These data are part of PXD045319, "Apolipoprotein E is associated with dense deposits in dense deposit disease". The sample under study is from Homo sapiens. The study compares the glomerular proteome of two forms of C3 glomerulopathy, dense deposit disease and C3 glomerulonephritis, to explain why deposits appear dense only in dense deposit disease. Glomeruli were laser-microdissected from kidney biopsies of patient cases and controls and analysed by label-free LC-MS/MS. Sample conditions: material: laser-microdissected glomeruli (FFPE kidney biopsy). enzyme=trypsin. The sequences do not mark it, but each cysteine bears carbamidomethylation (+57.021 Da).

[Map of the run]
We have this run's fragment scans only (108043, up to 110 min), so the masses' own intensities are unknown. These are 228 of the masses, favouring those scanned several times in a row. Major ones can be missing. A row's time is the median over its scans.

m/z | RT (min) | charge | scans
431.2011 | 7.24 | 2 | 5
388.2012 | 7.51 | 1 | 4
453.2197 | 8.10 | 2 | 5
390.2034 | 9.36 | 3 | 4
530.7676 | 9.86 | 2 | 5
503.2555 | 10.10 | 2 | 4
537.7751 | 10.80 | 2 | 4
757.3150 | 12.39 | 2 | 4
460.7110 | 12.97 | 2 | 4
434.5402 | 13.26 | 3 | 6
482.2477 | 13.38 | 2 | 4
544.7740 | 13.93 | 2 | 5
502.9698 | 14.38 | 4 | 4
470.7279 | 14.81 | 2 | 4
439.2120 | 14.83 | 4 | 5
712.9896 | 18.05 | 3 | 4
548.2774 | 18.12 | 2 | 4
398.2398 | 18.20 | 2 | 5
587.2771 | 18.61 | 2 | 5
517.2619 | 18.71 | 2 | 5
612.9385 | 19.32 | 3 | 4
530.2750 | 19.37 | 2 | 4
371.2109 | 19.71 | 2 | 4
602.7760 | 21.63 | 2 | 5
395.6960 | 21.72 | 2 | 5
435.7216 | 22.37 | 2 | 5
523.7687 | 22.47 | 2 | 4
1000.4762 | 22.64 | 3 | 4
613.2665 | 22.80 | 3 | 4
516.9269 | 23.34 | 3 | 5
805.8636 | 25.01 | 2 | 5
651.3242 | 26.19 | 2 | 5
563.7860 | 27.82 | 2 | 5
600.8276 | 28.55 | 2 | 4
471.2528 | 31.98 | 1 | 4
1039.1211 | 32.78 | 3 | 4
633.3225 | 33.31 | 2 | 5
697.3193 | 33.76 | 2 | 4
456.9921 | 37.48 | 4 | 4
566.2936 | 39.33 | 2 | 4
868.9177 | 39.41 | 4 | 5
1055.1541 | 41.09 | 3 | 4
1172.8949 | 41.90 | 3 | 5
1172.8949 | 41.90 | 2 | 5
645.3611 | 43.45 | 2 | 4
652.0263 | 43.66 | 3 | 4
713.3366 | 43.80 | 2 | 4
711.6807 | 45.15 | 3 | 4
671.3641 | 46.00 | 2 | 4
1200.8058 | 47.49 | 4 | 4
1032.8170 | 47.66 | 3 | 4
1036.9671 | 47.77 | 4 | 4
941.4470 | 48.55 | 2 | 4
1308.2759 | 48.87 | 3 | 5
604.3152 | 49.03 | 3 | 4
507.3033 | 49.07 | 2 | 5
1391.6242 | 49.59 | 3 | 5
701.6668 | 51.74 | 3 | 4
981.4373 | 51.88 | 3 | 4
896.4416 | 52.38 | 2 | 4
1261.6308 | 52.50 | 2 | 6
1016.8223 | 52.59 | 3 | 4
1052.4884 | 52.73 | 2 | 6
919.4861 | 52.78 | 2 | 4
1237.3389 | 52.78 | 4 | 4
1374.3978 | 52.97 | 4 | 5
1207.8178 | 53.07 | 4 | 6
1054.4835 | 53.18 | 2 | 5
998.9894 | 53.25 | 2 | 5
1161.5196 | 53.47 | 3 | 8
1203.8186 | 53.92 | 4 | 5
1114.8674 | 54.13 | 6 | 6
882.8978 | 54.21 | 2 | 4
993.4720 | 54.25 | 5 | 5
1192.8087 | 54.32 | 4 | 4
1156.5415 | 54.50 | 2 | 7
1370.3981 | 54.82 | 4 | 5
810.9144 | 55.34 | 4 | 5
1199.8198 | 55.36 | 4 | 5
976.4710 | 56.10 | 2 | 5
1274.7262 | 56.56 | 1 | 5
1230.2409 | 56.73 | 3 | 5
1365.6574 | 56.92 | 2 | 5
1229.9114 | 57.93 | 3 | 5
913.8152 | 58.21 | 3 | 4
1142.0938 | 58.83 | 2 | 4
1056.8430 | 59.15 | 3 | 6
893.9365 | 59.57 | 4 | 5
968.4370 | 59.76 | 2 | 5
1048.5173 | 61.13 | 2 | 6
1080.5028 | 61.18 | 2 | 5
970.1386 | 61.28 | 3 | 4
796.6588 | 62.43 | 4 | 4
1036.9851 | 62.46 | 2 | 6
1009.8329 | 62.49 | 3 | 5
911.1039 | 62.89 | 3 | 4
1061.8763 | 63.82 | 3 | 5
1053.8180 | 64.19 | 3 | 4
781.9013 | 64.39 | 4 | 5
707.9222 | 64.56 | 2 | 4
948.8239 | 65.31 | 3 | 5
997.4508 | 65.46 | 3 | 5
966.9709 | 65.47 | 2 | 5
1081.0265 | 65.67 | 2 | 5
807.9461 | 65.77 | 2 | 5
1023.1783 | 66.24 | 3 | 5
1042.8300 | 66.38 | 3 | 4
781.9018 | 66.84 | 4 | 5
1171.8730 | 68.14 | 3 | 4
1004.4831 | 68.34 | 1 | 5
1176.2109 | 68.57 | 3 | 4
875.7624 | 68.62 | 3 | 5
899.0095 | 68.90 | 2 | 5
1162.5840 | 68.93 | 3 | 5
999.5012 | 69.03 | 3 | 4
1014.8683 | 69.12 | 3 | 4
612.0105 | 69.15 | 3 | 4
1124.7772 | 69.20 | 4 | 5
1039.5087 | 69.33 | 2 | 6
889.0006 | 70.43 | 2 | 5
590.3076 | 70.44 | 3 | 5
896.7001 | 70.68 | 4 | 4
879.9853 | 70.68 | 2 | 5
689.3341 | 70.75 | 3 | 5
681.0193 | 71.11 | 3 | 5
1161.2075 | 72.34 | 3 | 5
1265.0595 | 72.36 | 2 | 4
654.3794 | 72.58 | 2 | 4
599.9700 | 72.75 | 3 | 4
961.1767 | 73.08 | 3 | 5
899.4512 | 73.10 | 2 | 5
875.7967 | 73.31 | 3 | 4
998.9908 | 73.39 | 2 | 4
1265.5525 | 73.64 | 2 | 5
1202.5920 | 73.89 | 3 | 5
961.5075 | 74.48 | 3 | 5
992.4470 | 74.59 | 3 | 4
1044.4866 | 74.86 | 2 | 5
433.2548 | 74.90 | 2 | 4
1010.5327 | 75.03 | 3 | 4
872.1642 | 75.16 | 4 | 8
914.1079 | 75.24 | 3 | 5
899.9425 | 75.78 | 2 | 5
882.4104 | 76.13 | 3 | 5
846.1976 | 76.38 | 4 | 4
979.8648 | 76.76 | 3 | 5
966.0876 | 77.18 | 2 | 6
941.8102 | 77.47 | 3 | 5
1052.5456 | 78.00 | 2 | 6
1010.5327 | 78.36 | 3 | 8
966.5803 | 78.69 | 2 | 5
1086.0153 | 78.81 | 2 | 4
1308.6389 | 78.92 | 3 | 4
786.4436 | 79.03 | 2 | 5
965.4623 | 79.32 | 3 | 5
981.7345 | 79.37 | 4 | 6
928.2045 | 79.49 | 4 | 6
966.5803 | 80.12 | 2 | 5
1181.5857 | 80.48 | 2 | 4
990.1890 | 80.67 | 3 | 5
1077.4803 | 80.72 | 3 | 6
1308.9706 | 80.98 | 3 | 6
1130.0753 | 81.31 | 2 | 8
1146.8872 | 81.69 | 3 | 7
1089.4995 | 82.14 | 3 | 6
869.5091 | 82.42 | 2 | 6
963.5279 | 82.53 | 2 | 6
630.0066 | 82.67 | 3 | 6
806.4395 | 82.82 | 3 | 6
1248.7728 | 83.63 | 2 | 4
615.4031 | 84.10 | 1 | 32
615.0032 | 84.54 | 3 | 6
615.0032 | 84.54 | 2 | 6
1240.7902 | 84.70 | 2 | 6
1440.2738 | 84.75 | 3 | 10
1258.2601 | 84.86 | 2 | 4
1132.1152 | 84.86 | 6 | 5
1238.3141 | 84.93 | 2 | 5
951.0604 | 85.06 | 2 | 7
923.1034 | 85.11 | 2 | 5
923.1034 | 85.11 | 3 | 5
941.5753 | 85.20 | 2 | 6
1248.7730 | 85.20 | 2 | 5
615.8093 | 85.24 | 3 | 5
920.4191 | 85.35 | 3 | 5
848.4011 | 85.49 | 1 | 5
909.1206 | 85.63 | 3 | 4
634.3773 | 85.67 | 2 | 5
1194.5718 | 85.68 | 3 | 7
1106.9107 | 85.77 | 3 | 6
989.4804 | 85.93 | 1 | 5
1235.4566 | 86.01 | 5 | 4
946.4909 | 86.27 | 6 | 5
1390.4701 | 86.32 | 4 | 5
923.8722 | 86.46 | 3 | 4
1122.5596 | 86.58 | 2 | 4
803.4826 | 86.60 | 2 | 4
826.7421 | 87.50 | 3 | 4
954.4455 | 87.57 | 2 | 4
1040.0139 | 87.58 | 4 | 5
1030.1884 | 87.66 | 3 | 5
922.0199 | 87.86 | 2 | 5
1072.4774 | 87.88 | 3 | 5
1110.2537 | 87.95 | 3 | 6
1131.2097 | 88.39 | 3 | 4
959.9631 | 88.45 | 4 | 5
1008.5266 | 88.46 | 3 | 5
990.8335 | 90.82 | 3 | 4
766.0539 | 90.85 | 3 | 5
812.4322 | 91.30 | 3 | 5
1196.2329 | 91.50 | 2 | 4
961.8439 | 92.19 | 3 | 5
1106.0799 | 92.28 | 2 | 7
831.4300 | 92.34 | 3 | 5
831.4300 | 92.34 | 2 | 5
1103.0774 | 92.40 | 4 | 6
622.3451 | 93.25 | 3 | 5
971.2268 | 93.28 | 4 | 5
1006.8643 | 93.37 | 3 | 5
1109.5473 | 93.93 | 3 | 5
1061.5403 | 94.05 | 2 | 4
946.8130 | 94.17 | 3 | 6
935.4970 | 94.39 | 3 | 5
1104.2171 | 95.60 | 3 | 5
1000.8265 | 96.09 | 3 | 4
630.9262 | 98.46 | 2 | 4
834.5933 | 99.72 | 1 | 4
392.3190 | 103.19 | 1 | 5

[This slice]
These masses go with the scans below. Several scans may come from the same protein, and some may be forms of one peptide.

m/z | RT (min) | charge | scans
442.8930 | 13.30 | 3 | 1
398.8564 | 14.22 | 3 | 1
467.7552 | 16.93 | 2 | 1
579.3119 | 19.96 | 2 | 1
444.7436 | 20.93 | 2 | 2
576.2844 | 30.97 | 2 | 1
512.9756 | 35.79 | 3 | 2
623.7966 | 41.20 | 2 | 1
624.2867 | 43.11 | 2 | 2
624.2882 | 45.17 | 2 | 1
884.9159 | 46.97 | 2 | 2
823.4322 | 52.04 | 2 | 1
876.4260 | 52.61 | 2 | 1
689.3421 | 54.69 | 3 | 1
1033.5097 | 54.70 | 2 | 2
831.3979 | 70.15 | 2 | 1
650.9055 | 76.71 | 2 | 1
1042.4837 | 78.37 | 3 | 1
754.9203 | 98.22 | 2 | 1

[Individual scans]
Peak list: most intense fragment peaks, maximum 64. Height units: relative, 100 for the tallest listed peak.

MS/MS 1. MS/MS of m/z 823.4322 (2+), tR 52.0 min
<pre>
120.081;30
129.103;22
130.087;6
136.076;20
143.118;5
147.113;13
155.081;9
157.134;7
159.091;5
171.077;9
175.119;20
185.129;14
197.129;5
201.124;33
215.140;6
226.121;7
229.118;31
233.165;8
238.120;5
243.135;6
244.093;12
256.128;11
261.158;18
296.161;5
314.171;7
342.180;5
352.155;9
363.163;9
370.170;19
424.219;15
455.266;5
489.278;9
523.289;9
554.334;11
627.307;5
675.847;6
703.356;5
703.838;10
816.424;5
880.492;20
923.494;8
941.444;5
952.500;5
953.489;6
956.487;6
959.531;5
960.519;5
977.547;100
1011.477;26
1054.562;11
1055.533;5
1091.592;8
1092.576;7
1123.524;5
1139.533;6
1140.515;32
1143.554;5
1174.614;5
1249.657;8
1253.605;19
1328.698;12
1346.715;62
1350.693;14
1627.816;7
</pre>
Explained peaks: 147.113 -> y1 +K, 261.158 -> y2 +N, 424.219 -> y3 +Y, 523.289 -> y4 +V, 880.492 -> y7 +PFL, 977.547 -> y8 +P, 489.278 -> y8^2, 1091.592 -> y9 +N, 1249.657 -> y11 +GT, 1346.715 -> y12 +P, 229.118 -> b2 +DL, 129.103 -> y1-H2O, 130.087 -> y1-NH3, 960.519 -> y8-NH3, 1328.698 -> y12-H2O, 201.124 -> a2, 155.081 -> PG internal, 157.134 -> LA-CO internal, 185.129 -> LA internal, 226.121 -> APG internal, 238.120 -> PGT-H2O internal, 256.128 -> PGT internal, 342.180 -> PPF internal, 370.170 -> PGTN internal, 455.266 -> PPFL internal, 554.334 -> PPFLV internal, 120.081 -> imm F, 136.076 -> imm Y
Peptide matches:
* DLAPGTNPPFLVYNK - 99%

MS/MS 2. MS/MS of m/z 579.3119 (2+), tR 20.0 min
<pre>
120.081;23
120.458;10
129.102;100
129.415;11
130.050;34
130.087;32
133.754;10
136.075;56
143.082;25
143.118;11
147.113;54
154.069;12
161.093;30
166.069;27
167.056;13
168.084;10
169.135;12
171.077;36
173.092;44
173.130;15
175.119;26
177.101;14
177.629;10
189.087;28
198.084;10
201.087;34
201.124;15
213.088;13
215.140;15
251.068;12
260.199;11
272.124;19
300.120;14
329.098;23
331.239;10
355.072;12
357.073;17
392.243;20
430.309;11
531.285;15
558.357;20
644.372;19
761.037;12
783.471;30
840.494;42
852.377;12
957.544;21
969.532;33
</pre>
Explained peaks: 147.113 -> y1 +K, 260.199 -> y2 +I, 331.239 -> y3 +A, 430.309 -> y4 +V, 558.357 -> y6 +GA, 783.471 -> y8 +PQ, 392.243 -> y8^2, 840.494 -> y9 +G, 969.532 -> y10 +E, 189.087 -> b2 +ST, 129.102 -> y1-H2O, 130.087 -> y1-NH3, 171.077 -> b2-H2O, 300.120 -> b3-H2O, 161.093 -> a2
Peptide matches:
* STEGPQGAVAIK - 99%

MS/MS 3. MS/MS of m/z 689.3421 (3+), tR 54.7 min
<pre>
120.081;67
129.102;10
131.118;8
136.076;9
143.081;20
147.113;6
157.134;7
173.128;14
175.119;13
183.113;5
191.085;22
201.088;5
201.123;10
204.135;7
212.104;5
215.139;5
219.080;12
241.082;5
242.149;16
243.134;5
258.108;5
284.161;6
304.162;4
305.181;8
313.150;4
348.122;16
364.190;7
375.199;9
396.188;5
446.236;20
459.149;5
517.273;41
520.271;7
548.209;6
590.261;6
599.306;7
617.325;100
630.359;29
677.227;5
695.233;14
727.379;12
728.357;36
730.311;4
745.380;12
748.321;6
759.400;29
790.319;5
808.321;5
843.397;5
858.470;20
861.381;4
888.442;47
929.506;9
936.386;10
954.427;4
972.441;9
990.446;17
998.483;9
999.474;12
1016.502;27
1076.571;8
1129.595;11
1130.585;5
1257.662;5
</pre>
Explained peaks: 147.113 -> y1 +K, 204.135 -> y2 +G, 305.181 -> y3 +T, 520.271 -> y5 +NT, 617.325 -> y6 +P, 745.380 -> y7 +Q, 858.470 -> y8 +I, 929.506 -> y9 +A, 1076.571 -> y10 +F, 201.123 -> b2 +VT, 748.321 -> b7, 990.446 -> b9 +LE, 129.102 -> y1-H2O, 599.306 -> y6-H2O, 727.379 -> y7-H2O, 728.357 -> y7-NH3, 364.190 -> y7-H2O^2, 183.113 -> b2-H2O, 284.161 -> b3-H2O, 730.311 -> b7-H2O, 843.397 -> b8-H2O, 972.441 -> b9-H2O, 173.128 -> a2, 201.088 -> AE internal, 212.104 -> PN internal, 215.139 -> EL-CO internal, 242.149 -> IQ internal, 243.134 -> EL internal, 313.150 -> PNT internal, 348.122 -> TMD internal, 120.081 -> imm F
Peptide matches:
* VTTMDAELEFAIQPNTTGK - 99%

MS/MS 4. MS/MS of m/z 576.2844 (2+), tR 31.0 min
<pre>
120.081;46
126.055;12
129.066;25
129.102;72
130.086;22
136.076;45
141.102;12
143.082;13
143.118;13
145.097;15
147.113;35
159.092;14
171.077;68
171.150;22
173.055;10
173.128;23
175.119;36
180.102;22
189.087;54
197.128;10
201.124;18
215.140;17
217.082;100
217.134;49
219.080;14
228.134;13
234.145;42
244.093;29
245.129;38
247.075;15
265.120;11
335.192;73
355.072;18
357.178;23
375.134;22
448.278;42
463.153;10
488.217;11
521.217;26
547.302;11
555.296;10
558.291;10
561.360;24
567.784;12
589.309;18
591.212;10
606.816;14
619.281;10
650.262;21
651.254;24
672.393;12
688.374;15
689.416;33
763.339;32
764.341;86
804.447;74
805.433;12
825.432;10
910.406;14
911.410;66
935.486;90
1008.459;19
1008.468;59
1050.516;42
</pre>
Explained peaks: 147.113 -> y1 +K, 234.145 -> y2 +S, 335.192 -> y3 +T, 448.278 -> y4 +I, 561.360 -> y5 +I, 689.416 -> y6 +Q, 804.447 -> y7 +D, 935.486 -> y8 +M, 1050.516 -> y9 +D, 217.082 -> b2 +TD, 463.153 -> b4 +MD, 591.212 -> b5 +Q, 129.102 -> y1-H2O, 130.086 -> y1-NH3, 672.393 -> y6-NH3, 189.087 -> a2, 357.178 -> DQI internal, 375.134 -> MDQ internal, 488.217 -> MDQI internal
Peptide matches:
* TDMDQIITSK - 99%

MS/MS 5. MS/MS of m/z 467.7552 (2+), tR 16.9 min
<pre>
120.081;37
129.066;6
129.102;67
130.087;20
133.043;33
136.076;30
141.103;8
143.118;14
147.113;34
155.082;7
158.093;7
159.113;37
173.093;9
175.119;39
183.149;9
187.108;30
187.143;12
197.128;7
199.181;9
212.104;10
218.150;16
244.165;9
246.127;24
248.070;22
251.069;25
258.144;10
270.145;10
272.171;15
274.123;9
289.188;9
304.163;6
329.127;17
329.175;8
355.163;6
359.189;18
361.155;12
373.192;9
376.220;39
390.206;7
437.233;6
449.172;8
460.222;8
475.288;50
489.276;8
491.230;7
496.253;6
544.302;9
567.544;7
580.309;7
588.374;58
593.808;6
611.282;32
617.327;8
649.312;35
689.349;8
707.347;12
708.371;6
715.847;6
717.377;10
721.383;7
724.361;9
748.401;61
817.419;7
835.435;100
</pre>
Explained peaks: 147.113 -> y1 +K, 218.150 -> y2 +A, 289.188 -> y3 +A, 376.220 -> y4 +S, 475.288 -> y5 +V, 588.374 -> y6 +I, 748.401 -> y7 +C, 835.435 -> y8 +S, 187.108 -> b2 +VS, 460.222 -> b4 +CI, 129.102 -> y1-H2O, 130.087 -> y1-NH3, 359.189 -> y4-NH3, 817.419 -> y8-H2O, 329.127 -> b3-H2O, 159.113 -> a2, 246.127 -> CI-CO internal, 248.070 -> SC internal, 258.144 -> VSA internal, 274.123 -> CI internal, 361.155 -> SCI internal, 373.192 -> CIV internal, 133.043 -> imm C(cam)
Peptide matches:
* VSCIVSAAK - 99%
Probable co-eluting peptide: GGPLDGTYR, 2+, precursor 468.23. Ions: 175.119 -> y1, 212.104 -> b3, 496.253 -> y4, 611.282 -> y5, 724.361 -> y6

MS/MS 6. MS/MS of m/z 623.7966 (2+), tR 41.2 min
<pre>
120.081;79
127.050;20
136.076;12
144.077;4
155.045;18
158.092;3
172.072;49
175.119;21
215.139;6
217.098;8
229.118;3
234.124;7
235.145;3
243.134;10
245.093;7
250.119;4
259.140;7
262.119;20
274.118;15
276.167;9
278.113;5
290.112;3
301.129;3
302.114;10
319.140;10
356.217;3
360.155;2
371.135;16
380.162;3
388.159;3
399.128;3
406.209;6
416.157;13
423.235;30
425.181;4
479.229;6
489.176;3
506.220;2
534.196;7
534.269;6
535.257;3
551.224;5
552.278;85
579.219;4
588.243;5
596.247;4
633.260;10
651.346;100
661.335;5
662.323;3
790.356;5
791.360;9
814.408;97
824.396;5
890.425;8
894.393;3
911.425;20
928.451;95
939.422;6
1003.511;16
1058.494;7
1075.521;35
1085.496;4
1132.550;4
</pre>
Explained peaks: 175.119 -> y1 +R, 276.167 -> y2 +T, 423.235 -> y3 +F, 552.278 -> y4 +E, 651.346 -> y5 +V, 814.408 -> y6 +Y, 928.451 -> y7 +N, 1075.521 -> y8 +F, 172.072 -> b2 +GN, 319.140 -> b3 +F, 596.247 -> b5 +NY, 158.092 -> y1-NH3, 259.140 -> y2-NH3, 406.209 -> y3-NH3, 534.269 -> y4-H2O, 911.425 -> y7-NH3, 1058.494 -> y8-NH3, 155.045 -> b2-NH3, 301.129 -> b3-H2O, 302.114 -> b3-NH3, 416.157 -> b4-NH3, 579.219 -> b5-NH3, 144.077 -> a2, 229.118 -> VE internal, 234.124 -> NF-CO internal, 250.119 -> NY-CO internal, 262.119 -> NF internal, 278.113 -> NY internal, 425.181 -> FNY internal, 120.081 -> imm F, 136.076 -> imm Y
Peptide matches:
* GNFNYVEFTR - 99%

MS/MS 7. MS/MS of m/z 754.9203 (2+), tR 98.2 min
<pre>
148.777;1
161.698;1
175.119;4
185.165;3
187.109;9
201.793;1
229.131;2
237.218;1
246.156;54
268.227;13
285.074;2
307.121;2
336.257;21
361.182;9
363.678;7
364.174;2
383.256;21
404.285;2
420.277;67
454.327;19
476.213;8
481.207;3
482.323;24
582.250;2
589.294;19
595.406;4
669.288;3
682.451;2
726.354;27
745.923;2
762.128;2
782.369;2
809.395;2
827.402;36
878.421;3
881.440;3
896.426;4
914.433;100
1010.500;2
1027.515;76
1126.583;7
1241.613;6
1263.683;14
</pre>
Explained peaks: 175.119 -> y1 +R, 246.156 -> y2 +A, 361.182 -> y3 +D, 476.213 -> y4 +D, 589.294 -> y5 +L, 726.354 -> y6 +H, 363.678 -> y6^2, 827.402 -> y7 +T, 914.433 -> y8 +S, 1027.515 -> y9 +L, 1126.583 -> y10 +V, 1241.613 -> y11 +D, 268.227 -> b1 +(myr)-G, 383.256 -> b2 +D, 482.323 -> b3 +V, 595.406 -> b4 +L, 1263.683 -> b10, 229.131 -> y2-NH3, 809.395 -> y7-H2O, 896.426 -> y8-H2O, 1010.500 -> y9-NH3, 454.327 -> a3, 481.207 -> HLDD internal
Peptide matches:
* (myr)-GDVLSTHLDDAR - 90%

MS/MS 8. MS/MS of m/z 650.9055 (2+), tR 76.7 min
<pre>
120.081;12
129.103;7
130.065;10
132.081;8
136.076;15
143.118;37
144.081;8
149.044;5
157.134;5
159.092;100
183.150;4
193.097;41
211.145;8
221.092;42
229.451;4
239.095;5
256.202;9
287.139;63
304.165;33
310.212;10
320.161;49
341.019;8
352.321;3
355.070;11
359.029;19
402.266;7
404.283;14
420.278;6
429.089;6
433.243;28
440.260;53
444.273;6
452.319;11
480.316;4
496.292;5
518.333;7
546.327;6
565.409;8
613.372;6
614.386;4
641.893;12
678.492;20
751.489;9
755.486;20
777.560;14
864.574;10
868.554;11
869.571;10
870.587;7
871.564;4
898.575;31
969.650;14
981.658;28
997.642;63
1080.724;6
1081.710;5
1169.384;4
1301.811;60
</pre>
Explained peaks: 304.165 -> y2 +WV, 613.372 -> y5 +PLV, 755.486 -> y6 +K(me), 868.554 -> y7 +I, 981.658 -> y8 +I, 1080.724 -> y9 +V, 221.092 -> b2 +GY, 320.161 -> b3 +V, 433.243 -> b4 +I, 546.327 -> b5 +I, 898.575 -> b8 +K(me)PL, 997.642 -> b9 +V, 193.097 -> a2, 518.333 -> a5, 969.650 -> a9, 641.893 -> prec-H2O^2, 183.150 -> PL-CO internal, 211.145 -> PL internal, 256.202 -> IK(me) internal, 310.212 -> PLV internal, 452.319 -> K(me)PLV internal, 496.292 -> PLVW internal, 136.076 -> imm Y, 159.092 -> imm W
Peptide matches:
* GYVIIK(me)PLVWV - 90%

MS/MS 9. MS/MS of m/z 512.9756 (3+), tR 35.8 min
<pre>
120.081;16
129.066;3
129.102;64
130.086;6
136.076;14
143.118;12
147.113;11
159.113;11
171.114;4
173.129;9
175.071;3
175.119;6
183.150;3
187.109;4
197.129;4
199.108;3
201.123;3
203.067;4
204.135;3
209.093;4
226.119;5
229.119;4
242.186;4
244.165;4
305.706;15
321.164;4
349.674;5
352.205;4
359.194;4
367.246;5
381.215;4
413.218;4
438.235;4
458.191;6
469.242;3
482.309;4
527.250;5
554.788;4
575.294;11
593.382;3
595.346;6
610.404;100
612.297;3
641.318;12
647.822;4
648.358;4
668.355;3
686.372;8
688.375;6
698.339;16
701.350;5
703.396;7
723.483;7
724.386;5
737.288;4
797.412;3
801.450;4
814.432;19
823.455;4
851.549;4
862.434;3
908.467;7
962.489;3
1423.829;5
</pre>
Explained peaks: 147.113 -> y1 +K, 244.165 -> y2 +P, 610.404 -> y5 +PLR, 305.706 -> y5^2, 723.483 -> y6 +L, 851.549 -> y7 +Q, 1423.829 -> y12, 242.186 -> b2 +LK, 686.372 -> b6, 814.432 -> b7 +Q, 129.102 -> y1-H2O, 130.086 -> y1-NH3, 593.382 -> y5-NH3, 797.412 -> b7-NH3, 367.246 -> PLR internal
Peptide matches:
* LKLDSEQLPLRPK - 99%
Probable co-eluting peptide: DKADFCIIHYAGK, 3+, precursor 513.25. Ions: 204.135 -> y2, 438.235 -> y4, 575.294 -> y5, 688.375 -> y6, 737.288 -> b6

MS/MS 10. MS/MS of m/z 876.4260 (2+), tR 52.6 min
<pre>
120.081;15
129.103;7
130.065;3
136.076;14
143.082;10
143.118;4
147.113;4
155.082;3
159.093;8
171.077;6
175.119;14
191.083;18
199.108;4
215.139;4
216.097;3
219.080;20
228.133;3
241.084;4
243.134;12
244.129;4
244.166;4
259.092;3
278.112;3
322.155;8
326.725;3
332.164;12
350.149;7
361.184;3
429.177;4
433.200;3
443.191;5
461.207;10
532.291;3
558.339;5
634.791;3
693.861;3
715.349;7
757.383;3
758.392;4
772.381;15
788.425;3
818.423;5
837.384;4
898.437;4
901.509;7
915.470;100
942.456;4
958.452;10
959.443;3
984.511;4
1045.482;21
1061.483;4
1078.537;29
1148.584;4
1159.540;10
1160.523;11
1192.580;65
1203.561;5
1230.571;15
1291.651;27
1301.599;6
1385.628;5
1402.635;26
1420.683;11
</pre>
Explained peaks: 175.119 -> y1 +R, 558.339 -> y5, 818.423 -> y7 +ME, 915.470 -> y8 +P, 1078.537 -> y9 +Y, 1192.580 -> y10 +N, 1291.651 -> y11 +V, 1420.683 -> y12 +E, 219.080 -> b2 +SM, 332.164 -> b3 +L, 461.207 -> b4 +E, 837.384 -> b7 +VNY, 898.437 -> y8-NH3, 758.392 -> y13-H2O^2, 443.191 -> b4-H2O, 191.083 -> a2, 215.139 -> LE-CO internal, 243.134 -> LE internal, 278.112 -> NY internal, 136.076 -> imm Y
Peptide matches:
* SMLEVNYPMENGIVR - 99%
Probable co-eluting peptide: YWTAANSWGPAWGER, 2+, precursor 876.40. Ions: 350.149 -> b2, 361.184 -> y3, 715.349 -> y6, 958.452 -> y8, 1045.482 -> y9, 1230.571 -> y11, 1301.599 -> y12

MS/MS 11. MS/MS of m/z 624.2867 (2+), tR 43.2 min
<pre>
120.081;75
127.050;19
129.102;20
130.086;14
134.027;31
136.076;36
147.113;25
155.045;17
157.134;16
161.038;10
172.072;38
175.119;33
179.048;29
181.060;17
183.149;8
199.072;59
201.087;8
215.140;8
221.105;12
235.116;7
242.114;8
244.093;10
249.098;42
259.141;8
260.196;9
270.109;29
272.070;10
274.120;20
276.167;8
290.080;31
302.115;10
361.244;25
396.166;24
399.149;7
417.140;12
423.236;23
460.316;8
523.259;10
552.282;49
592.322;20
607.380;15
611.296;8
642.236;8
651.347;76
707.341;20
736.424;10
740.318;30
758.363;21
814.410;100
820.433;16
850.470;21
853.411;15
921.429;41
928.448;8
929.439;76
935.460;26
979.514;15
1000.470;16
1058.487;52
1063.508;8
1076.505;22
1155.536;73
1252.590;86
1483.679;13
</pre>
Relative to scan 6, this peptide measures about 0.98 Da heavier. Shared peaks include scan 6's b2, y1, y2, y3, y4, y5 and y6. Shifted by that mass: that scan's y7 to 929.439, y8 to 1076.505.
Explained peaks: 175.119 -> y1 +R, 276.167 -> y2 +T, 423.236 -> y3 +F, 552.282 -> y4 +E, 651.347 -> y5 +V, 814.410 -> y6 +Y, 929.439 -> y7 +N(deam), 1076.505 -> y8 +F, 172.072 -> b2 +GN, 259.141 -> y2-NH3, 1058.487 -> y8-H2O, 155.045 -> b2-NH3, 302.115 -> b3-NH3, 417.140 -> b4-NH3, 120.081 -> imm F, 136.076 -> imm Y
Peptide matches:
* GNFN(deam)YVEFTR - 99%

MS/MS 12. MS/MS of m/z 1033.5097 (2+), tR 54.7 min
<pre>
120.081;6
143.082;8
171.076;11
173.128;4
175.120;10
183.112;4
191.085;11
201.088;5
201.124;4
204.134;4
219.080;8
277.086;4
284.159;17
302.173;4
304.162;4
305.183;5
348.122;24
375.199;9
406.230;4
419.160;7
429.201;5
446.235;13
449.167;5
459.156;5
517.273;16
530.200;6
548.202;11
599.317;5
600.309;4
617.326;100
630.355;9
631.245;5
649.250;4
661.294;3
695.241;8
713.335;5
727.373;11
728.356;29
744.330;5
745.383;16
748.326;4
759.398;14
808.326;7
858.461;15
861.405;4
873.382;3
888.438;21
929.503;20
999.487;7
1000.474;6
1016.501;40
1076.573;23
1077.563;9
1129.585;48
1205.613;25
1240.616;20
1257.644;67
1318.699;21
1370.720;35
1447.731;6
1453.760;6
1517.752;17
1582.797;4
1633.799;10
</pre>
Same neutral mass as scan 3, at another charge and at about the same time. The peaks in common include that scan's b7, y2, y3, y6, y7, y8, y9 and y10.
Explained peaks: 204.134 -> y2 +GK, 305.183 -> y3 +T, 406.230 -> y4 +T, 617.326 -> y6 +PN, 745.383 -> y7 +Q, 858.461 -> y8 +I, 929.503 -> y9 +A, 1076.573 -> y10 +F, 1205.613 -> y11 +E, 1318.699 -> y12 +L, 1447.731 -> y13 +E, 1633.799 -> y15 +DA, 201.124 -> b2 +VT, 302.173 -> b3 +T, 748.326 -> b7, 861.405 -> b8 +L, 599.317 -> y6-H2O, 727.373 -> y7-H2O, 728.356 -> y7-NH3, 183.112 -> b2-H2O, 284.159 -> b3-H2O, 173.128 -> a2, 201.088 -> AE internal, 348.122 -> TMD internal, 419.160 -> TMDA internal, 429.201 -> DAEL internal, 449.167 -> TTMD internal, 120.081 -> imm F
Peptide matches:
* VTTMDAELEFAIQPNTTGK - 99%

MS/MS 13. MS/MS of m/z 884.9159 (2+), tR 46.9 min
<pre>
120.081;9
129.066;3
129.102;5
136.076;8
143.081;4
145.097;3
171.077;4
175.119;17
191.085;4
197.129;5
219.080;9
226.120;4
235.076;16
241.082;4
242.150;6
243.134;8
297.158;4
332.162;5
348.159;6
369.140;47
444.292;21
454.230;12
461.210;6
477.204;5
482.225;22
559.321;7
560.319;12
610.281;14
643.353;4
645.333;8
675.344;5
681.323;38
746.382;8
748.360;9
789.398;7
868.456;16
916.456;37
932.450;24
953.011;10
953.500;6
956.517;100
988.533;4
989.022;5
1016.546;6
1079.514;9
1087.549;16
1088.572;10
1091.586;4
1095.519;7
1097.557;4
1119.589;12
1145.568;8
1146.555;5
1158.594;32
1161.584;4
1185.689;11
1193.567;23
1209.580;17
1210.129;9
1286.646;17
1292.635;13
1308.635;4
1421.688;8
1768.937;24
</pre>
Explained peaks: 175.119 -> y1 +R, 444.292 -> y4 +GIV, 559.321 -> y5 +N(deam), 916.456 -> y8 +PME, 1079.514 -> y9 +Y, 1193.567 -> y10 +N, 1292.635 -> y11 +V, 1421.688 -> y12 +E, 235.076 -> b2 +SM(ox), 348.159 -> b3 +L, 477.204 -> b4 +E, 171.077 -> b2-CH4SO, 136.076 -> imm Y
Peptide matches:
* SM(ox)LEVNYPMEN(deam)GIVR - 99%

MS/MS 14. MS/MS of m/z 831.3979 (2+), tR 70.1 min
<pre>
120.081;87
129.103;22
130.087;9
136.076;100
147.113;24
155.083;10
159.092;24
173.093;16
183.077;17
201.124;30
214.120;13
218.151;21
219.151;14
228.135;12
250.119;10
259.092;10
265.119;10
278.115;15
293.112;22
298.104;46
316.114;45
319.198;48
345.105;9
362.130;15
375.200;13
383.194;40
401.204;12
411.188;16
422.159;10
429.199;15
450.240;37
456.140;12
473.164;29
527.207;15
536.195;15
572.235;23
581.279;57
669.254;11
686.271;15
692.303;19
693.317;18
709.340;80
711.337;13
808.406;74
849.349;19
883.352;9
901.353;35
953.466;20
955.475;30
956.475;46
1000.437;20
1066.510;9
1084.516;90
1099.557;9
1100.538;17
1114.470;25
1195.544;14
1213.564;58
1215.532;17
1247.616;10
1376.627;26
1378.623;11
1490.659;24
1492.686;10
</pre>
Explained peaks: -
Peptide matches: no confident match

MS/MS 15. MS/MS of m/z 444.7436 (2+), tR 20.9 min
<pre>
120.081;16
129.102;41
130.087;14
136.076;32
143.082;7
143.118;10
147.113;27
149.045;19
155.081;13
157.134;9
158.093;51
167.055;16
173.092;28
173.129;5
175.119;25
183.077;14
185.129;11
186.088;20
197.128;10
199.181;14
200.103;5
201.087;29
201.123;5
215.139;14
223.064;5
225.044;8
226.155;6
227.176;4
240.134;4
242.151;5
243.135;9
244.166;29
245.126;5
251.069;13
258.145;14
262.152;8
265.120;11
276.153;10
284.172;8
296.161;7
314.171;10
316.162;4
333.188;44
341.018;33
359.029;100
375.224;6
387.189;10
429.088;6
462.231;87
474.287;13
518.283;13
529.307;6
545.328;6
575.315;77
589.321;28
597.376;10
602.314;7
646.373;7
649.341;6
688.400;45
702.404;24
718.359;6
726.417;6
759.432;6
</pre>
Explained peaks: 175.119 -> y1 +R, 262.152 -> y2 +S, 333.188 -> y3 +A, 462.231 -> y4 +Q(deam), 575.315 -> y5 +L, 688.400 -> y6 +L, 759.432 -> y7 +A, 201.087 -> b2 +EA, 314.171 -> b3 +L, 158.093 -> y1-NH3, 245.126 -> y2-NH3, 316.162 -> y3-NH3, 183.077 -> b2-H2O, 296.161 -> b3-H2O, 173.092 -> a2
Peptide matches:
* EALLQ(deam)ASR - 99%

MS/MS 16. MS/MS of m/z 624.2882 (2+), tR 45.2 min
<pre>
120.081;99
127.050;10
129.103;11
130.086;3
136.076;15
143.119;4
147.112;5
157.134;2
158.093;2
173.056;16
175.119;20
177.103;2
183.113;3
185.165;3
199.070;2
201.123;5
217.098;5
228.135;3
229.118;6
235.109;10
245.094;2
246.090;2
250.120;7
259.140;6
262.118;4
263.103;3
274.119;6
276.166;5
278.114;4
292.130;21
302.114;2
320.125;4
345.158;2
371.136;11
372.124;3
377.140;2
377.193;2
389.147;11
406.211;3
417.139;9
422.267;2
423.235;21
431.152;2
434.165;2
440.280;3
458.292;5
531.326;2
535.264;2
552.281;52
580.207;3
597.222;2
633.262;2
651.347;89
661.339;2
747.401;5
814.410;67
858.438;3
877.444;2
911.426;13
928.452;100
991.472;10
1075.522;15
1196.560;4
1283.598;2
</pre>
The same precursor as scan 11, but 2 min later. A modification may sit on another residue here, which would move the fragments between the two sites. Recurring here: that scan's y1, y2, y3, y4, y5 and y6.
Explained peaks: 175.119 -> y1 +R, 276.166 -> y2 +T, 423.235 -> y3 +F, 552.281 -> y4 +E, 651.347 -> y5 +V, 814.410 -> y6 +Y, 928.452 -> y7 +N, 1075.522 -> y8 +F, 173.056 -> b2 +GN(deam), 320.125 -> b3 +F, 434.165 -> b4 +N, 158.093 -> y1-NH3, 259.140 -> y2-NH3, 406.211 -> y3-NH3, 911.426 -> y7-NH3, 302.114 -> b3-H2O, 417.139 -> b4-NH3, 580.207 -> b5-NH3, 292.130 -> a3, 201.123 -> VE-CO internal, 229.118 -> VE internal, 235.109 -> N(deam)F-CO internal, 250.120 -> NY-CO internal, 262.118 -> FN internal, 263.103 -> N(deam)F internal, 278.114 -> NY internal, 120.081 -> imm F, 136.076 -> imm Y
Peptide matches:
* GN(deam)FNYVEFTR - 98%

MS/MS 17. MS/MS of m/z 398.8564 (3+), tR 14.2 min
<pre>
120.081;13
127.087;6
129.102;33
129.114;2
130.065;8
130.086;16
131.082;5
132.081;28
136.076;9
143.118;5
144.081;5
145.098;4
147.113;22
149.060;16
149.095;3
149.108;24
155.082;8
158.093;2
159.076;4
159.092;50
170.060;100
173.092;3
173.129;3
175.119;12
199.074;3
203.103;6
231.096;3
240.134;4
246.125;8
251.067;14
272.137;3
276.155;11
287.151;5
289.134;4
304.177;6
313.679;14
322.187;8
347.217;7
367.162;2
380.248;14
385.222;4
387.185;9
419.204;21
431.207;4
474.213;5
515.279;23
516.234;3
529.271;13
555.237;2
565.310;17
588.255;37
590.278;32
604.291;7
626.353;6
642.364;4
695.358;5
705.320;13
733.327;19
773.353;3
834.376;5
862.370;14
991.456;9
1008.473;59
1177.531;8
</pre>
Explained peaks: 147.113 -> y1 +K, 276.155 -> y2 +E, 203.103 -> y3^2 +E, 590.278 -> y5 +GQ, 431.207 -> y7^2 +RN(deam), 1008.473 -> y8 +F, 129.102 -> y1-H2O, 130.086 -> y1-NH3, 387.185 -> y3-H2O, 516.234 -> y4-NH3, 991.456 -> y8-NH3, 588.255 -> b4-NH3, 419.204 -> FRN(deam) internal, 120.081 -> imm F, 129.114 -> imm R, 159.092 -> imm W
Peptide matches:
* WFRN(deam)GQEEK - 90%

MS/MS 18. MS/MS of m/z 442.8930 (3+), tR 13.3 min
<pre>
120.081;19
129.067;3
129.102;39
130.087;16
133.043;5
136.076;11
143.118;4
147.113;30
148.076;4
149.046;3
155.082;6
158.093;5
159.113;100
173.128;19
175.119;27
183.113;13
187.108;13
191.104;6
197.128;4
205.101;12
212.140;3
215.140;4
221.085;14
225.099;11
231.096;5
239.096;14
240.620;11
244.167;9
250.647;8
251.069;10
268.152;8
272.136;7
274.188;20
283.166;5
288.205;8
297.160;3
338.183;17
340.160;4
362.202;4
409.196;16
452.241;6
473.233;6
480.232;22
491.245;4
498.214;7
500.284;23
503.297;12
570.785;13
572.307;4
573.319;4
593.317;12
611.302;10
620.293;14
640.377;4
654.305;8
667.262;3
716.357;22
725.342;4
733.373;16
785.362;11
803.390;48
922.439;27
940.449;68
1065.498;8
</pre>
Explained peaks: 175.119 -> y1 +R, 274.188 -> y2 +V, 500.284 -> y4 +PE, 250.647 -> y4^2, 716.357 -> y6 +SE, 803.390 -> y7 +S, 940.449 -> y8 +H, 570.785 -> y10^2 +TV, 187.108 -> b2 +SV, 158.093 -> y1-NH3, 922.439 -> y8-H2O, 297.160 -> b6-H2O^2, 159.113 -> a2, 225.099 -> HS internal, 338.183 -> TVH internal
Peptide matches:
* SVTVHSSEPEVR - 99%

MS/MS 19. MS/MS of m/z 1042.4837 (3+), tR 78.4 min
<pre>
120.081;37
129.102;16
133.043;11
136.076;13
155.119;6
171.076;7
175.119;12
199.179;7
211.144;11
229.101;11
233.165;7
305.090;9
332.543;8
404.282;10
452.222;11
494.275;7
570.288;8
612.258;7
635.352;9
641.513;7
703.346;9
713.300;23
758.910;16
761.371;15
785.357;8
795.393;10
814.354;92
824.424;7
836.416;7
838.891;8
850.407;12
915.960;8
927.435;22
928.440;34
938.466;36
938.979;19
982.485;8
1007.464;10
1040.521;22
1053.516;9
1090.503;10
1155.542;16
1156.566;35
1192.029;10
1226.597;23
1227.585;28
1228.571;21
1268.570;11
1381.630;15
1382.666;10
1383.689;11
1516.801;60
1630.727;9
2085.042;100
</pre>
Explained peaks: 175.119 -> y1 +R, 452.222 -> y4 +YGG, 612.258 -> y5 +C, 713.300 -> y6 +T, 814.354 -> y7 +T, 927.435 -> y8 +I, 1040.521 -> y9 +L, 1155.542 -> y10 +D, 1226.597 -> y11 +A, 1382.666 -> y13 +GV, 761.371 -> b7, 233.165 -> a2, 305.090 -> CSG internal, 120.081 -> imm F, 133.043 -> imm C(cam), 136.076 -> imm Y
Peptide matches:
* LFCSGPVSSATFLESCGVADLITTCYGGR - 90%

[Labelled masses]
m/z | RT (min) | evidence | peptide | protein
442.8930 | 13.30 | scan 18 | SVTVHSSEPEVR | F11R
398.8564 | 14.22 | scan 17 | WFRN(deam)GQEEK | HLA-DRB3 (or a close relative)
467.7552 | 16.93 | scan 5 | VSCIVSAAK | AFAP1L2
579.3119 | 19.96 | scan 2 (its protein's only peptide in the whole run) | STEGPQGAVAIK | SLC36A2 (rests on one peptide)
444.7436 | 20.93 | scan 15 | EALLQ(deam)ASR | MSN
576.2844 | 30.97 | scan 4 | TDMDQIITSK | NIBAN2
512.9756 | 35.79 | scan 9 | LKLDSEQLPLRPK | CD2AP
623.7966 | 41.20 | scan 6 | GNFNYVEFTR | MYL9
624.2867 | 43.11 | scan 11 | GNFN(deam)YVEFTR | MYL9
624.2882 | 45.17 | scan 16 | GN(deam)FNYVEFTR | MYL9
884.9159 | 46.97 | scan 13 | SM(ox)LEVNYPMEN(deam)GIVR | ACTR2
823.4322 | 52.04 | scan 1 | DLAPGTNPPFLVYNK | CLIC2
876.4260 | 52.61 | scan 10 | SMLEVNYPMENGIVR | ACTR2
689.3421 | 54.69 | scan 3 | VTTMDAELEFAIQPNTTGK | MSN (or a close relative)
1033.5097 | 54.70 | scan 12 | VTTMDAELEFAIQPNTTGK | MSN (or a close relative)
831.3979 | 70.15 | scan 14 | no label | -
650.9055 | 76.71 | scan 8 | GYVIIK(me)PLVWV | APCS
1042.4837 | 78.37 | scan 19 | LFCSGPVSSATFLESCGVADLITTCYGGR | GPD1
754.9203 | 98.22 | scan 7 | (myr)-GDVLSTHLDDAR | NIBAN2

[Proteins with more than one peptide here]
- Scans 3, 12 and 15: 2 peptides of Moesin (MSN, P26038). These scans cover residues 9-27 and 401-408 of its 577 residues. 1 of the peptides could also come from a close relative.
- Scans 4 and 7: 2 peptides of Protein Niban 2 (NIBAN2, Q96TA1). These scans cover residues 2-13 and 307-316 of its 746 residues.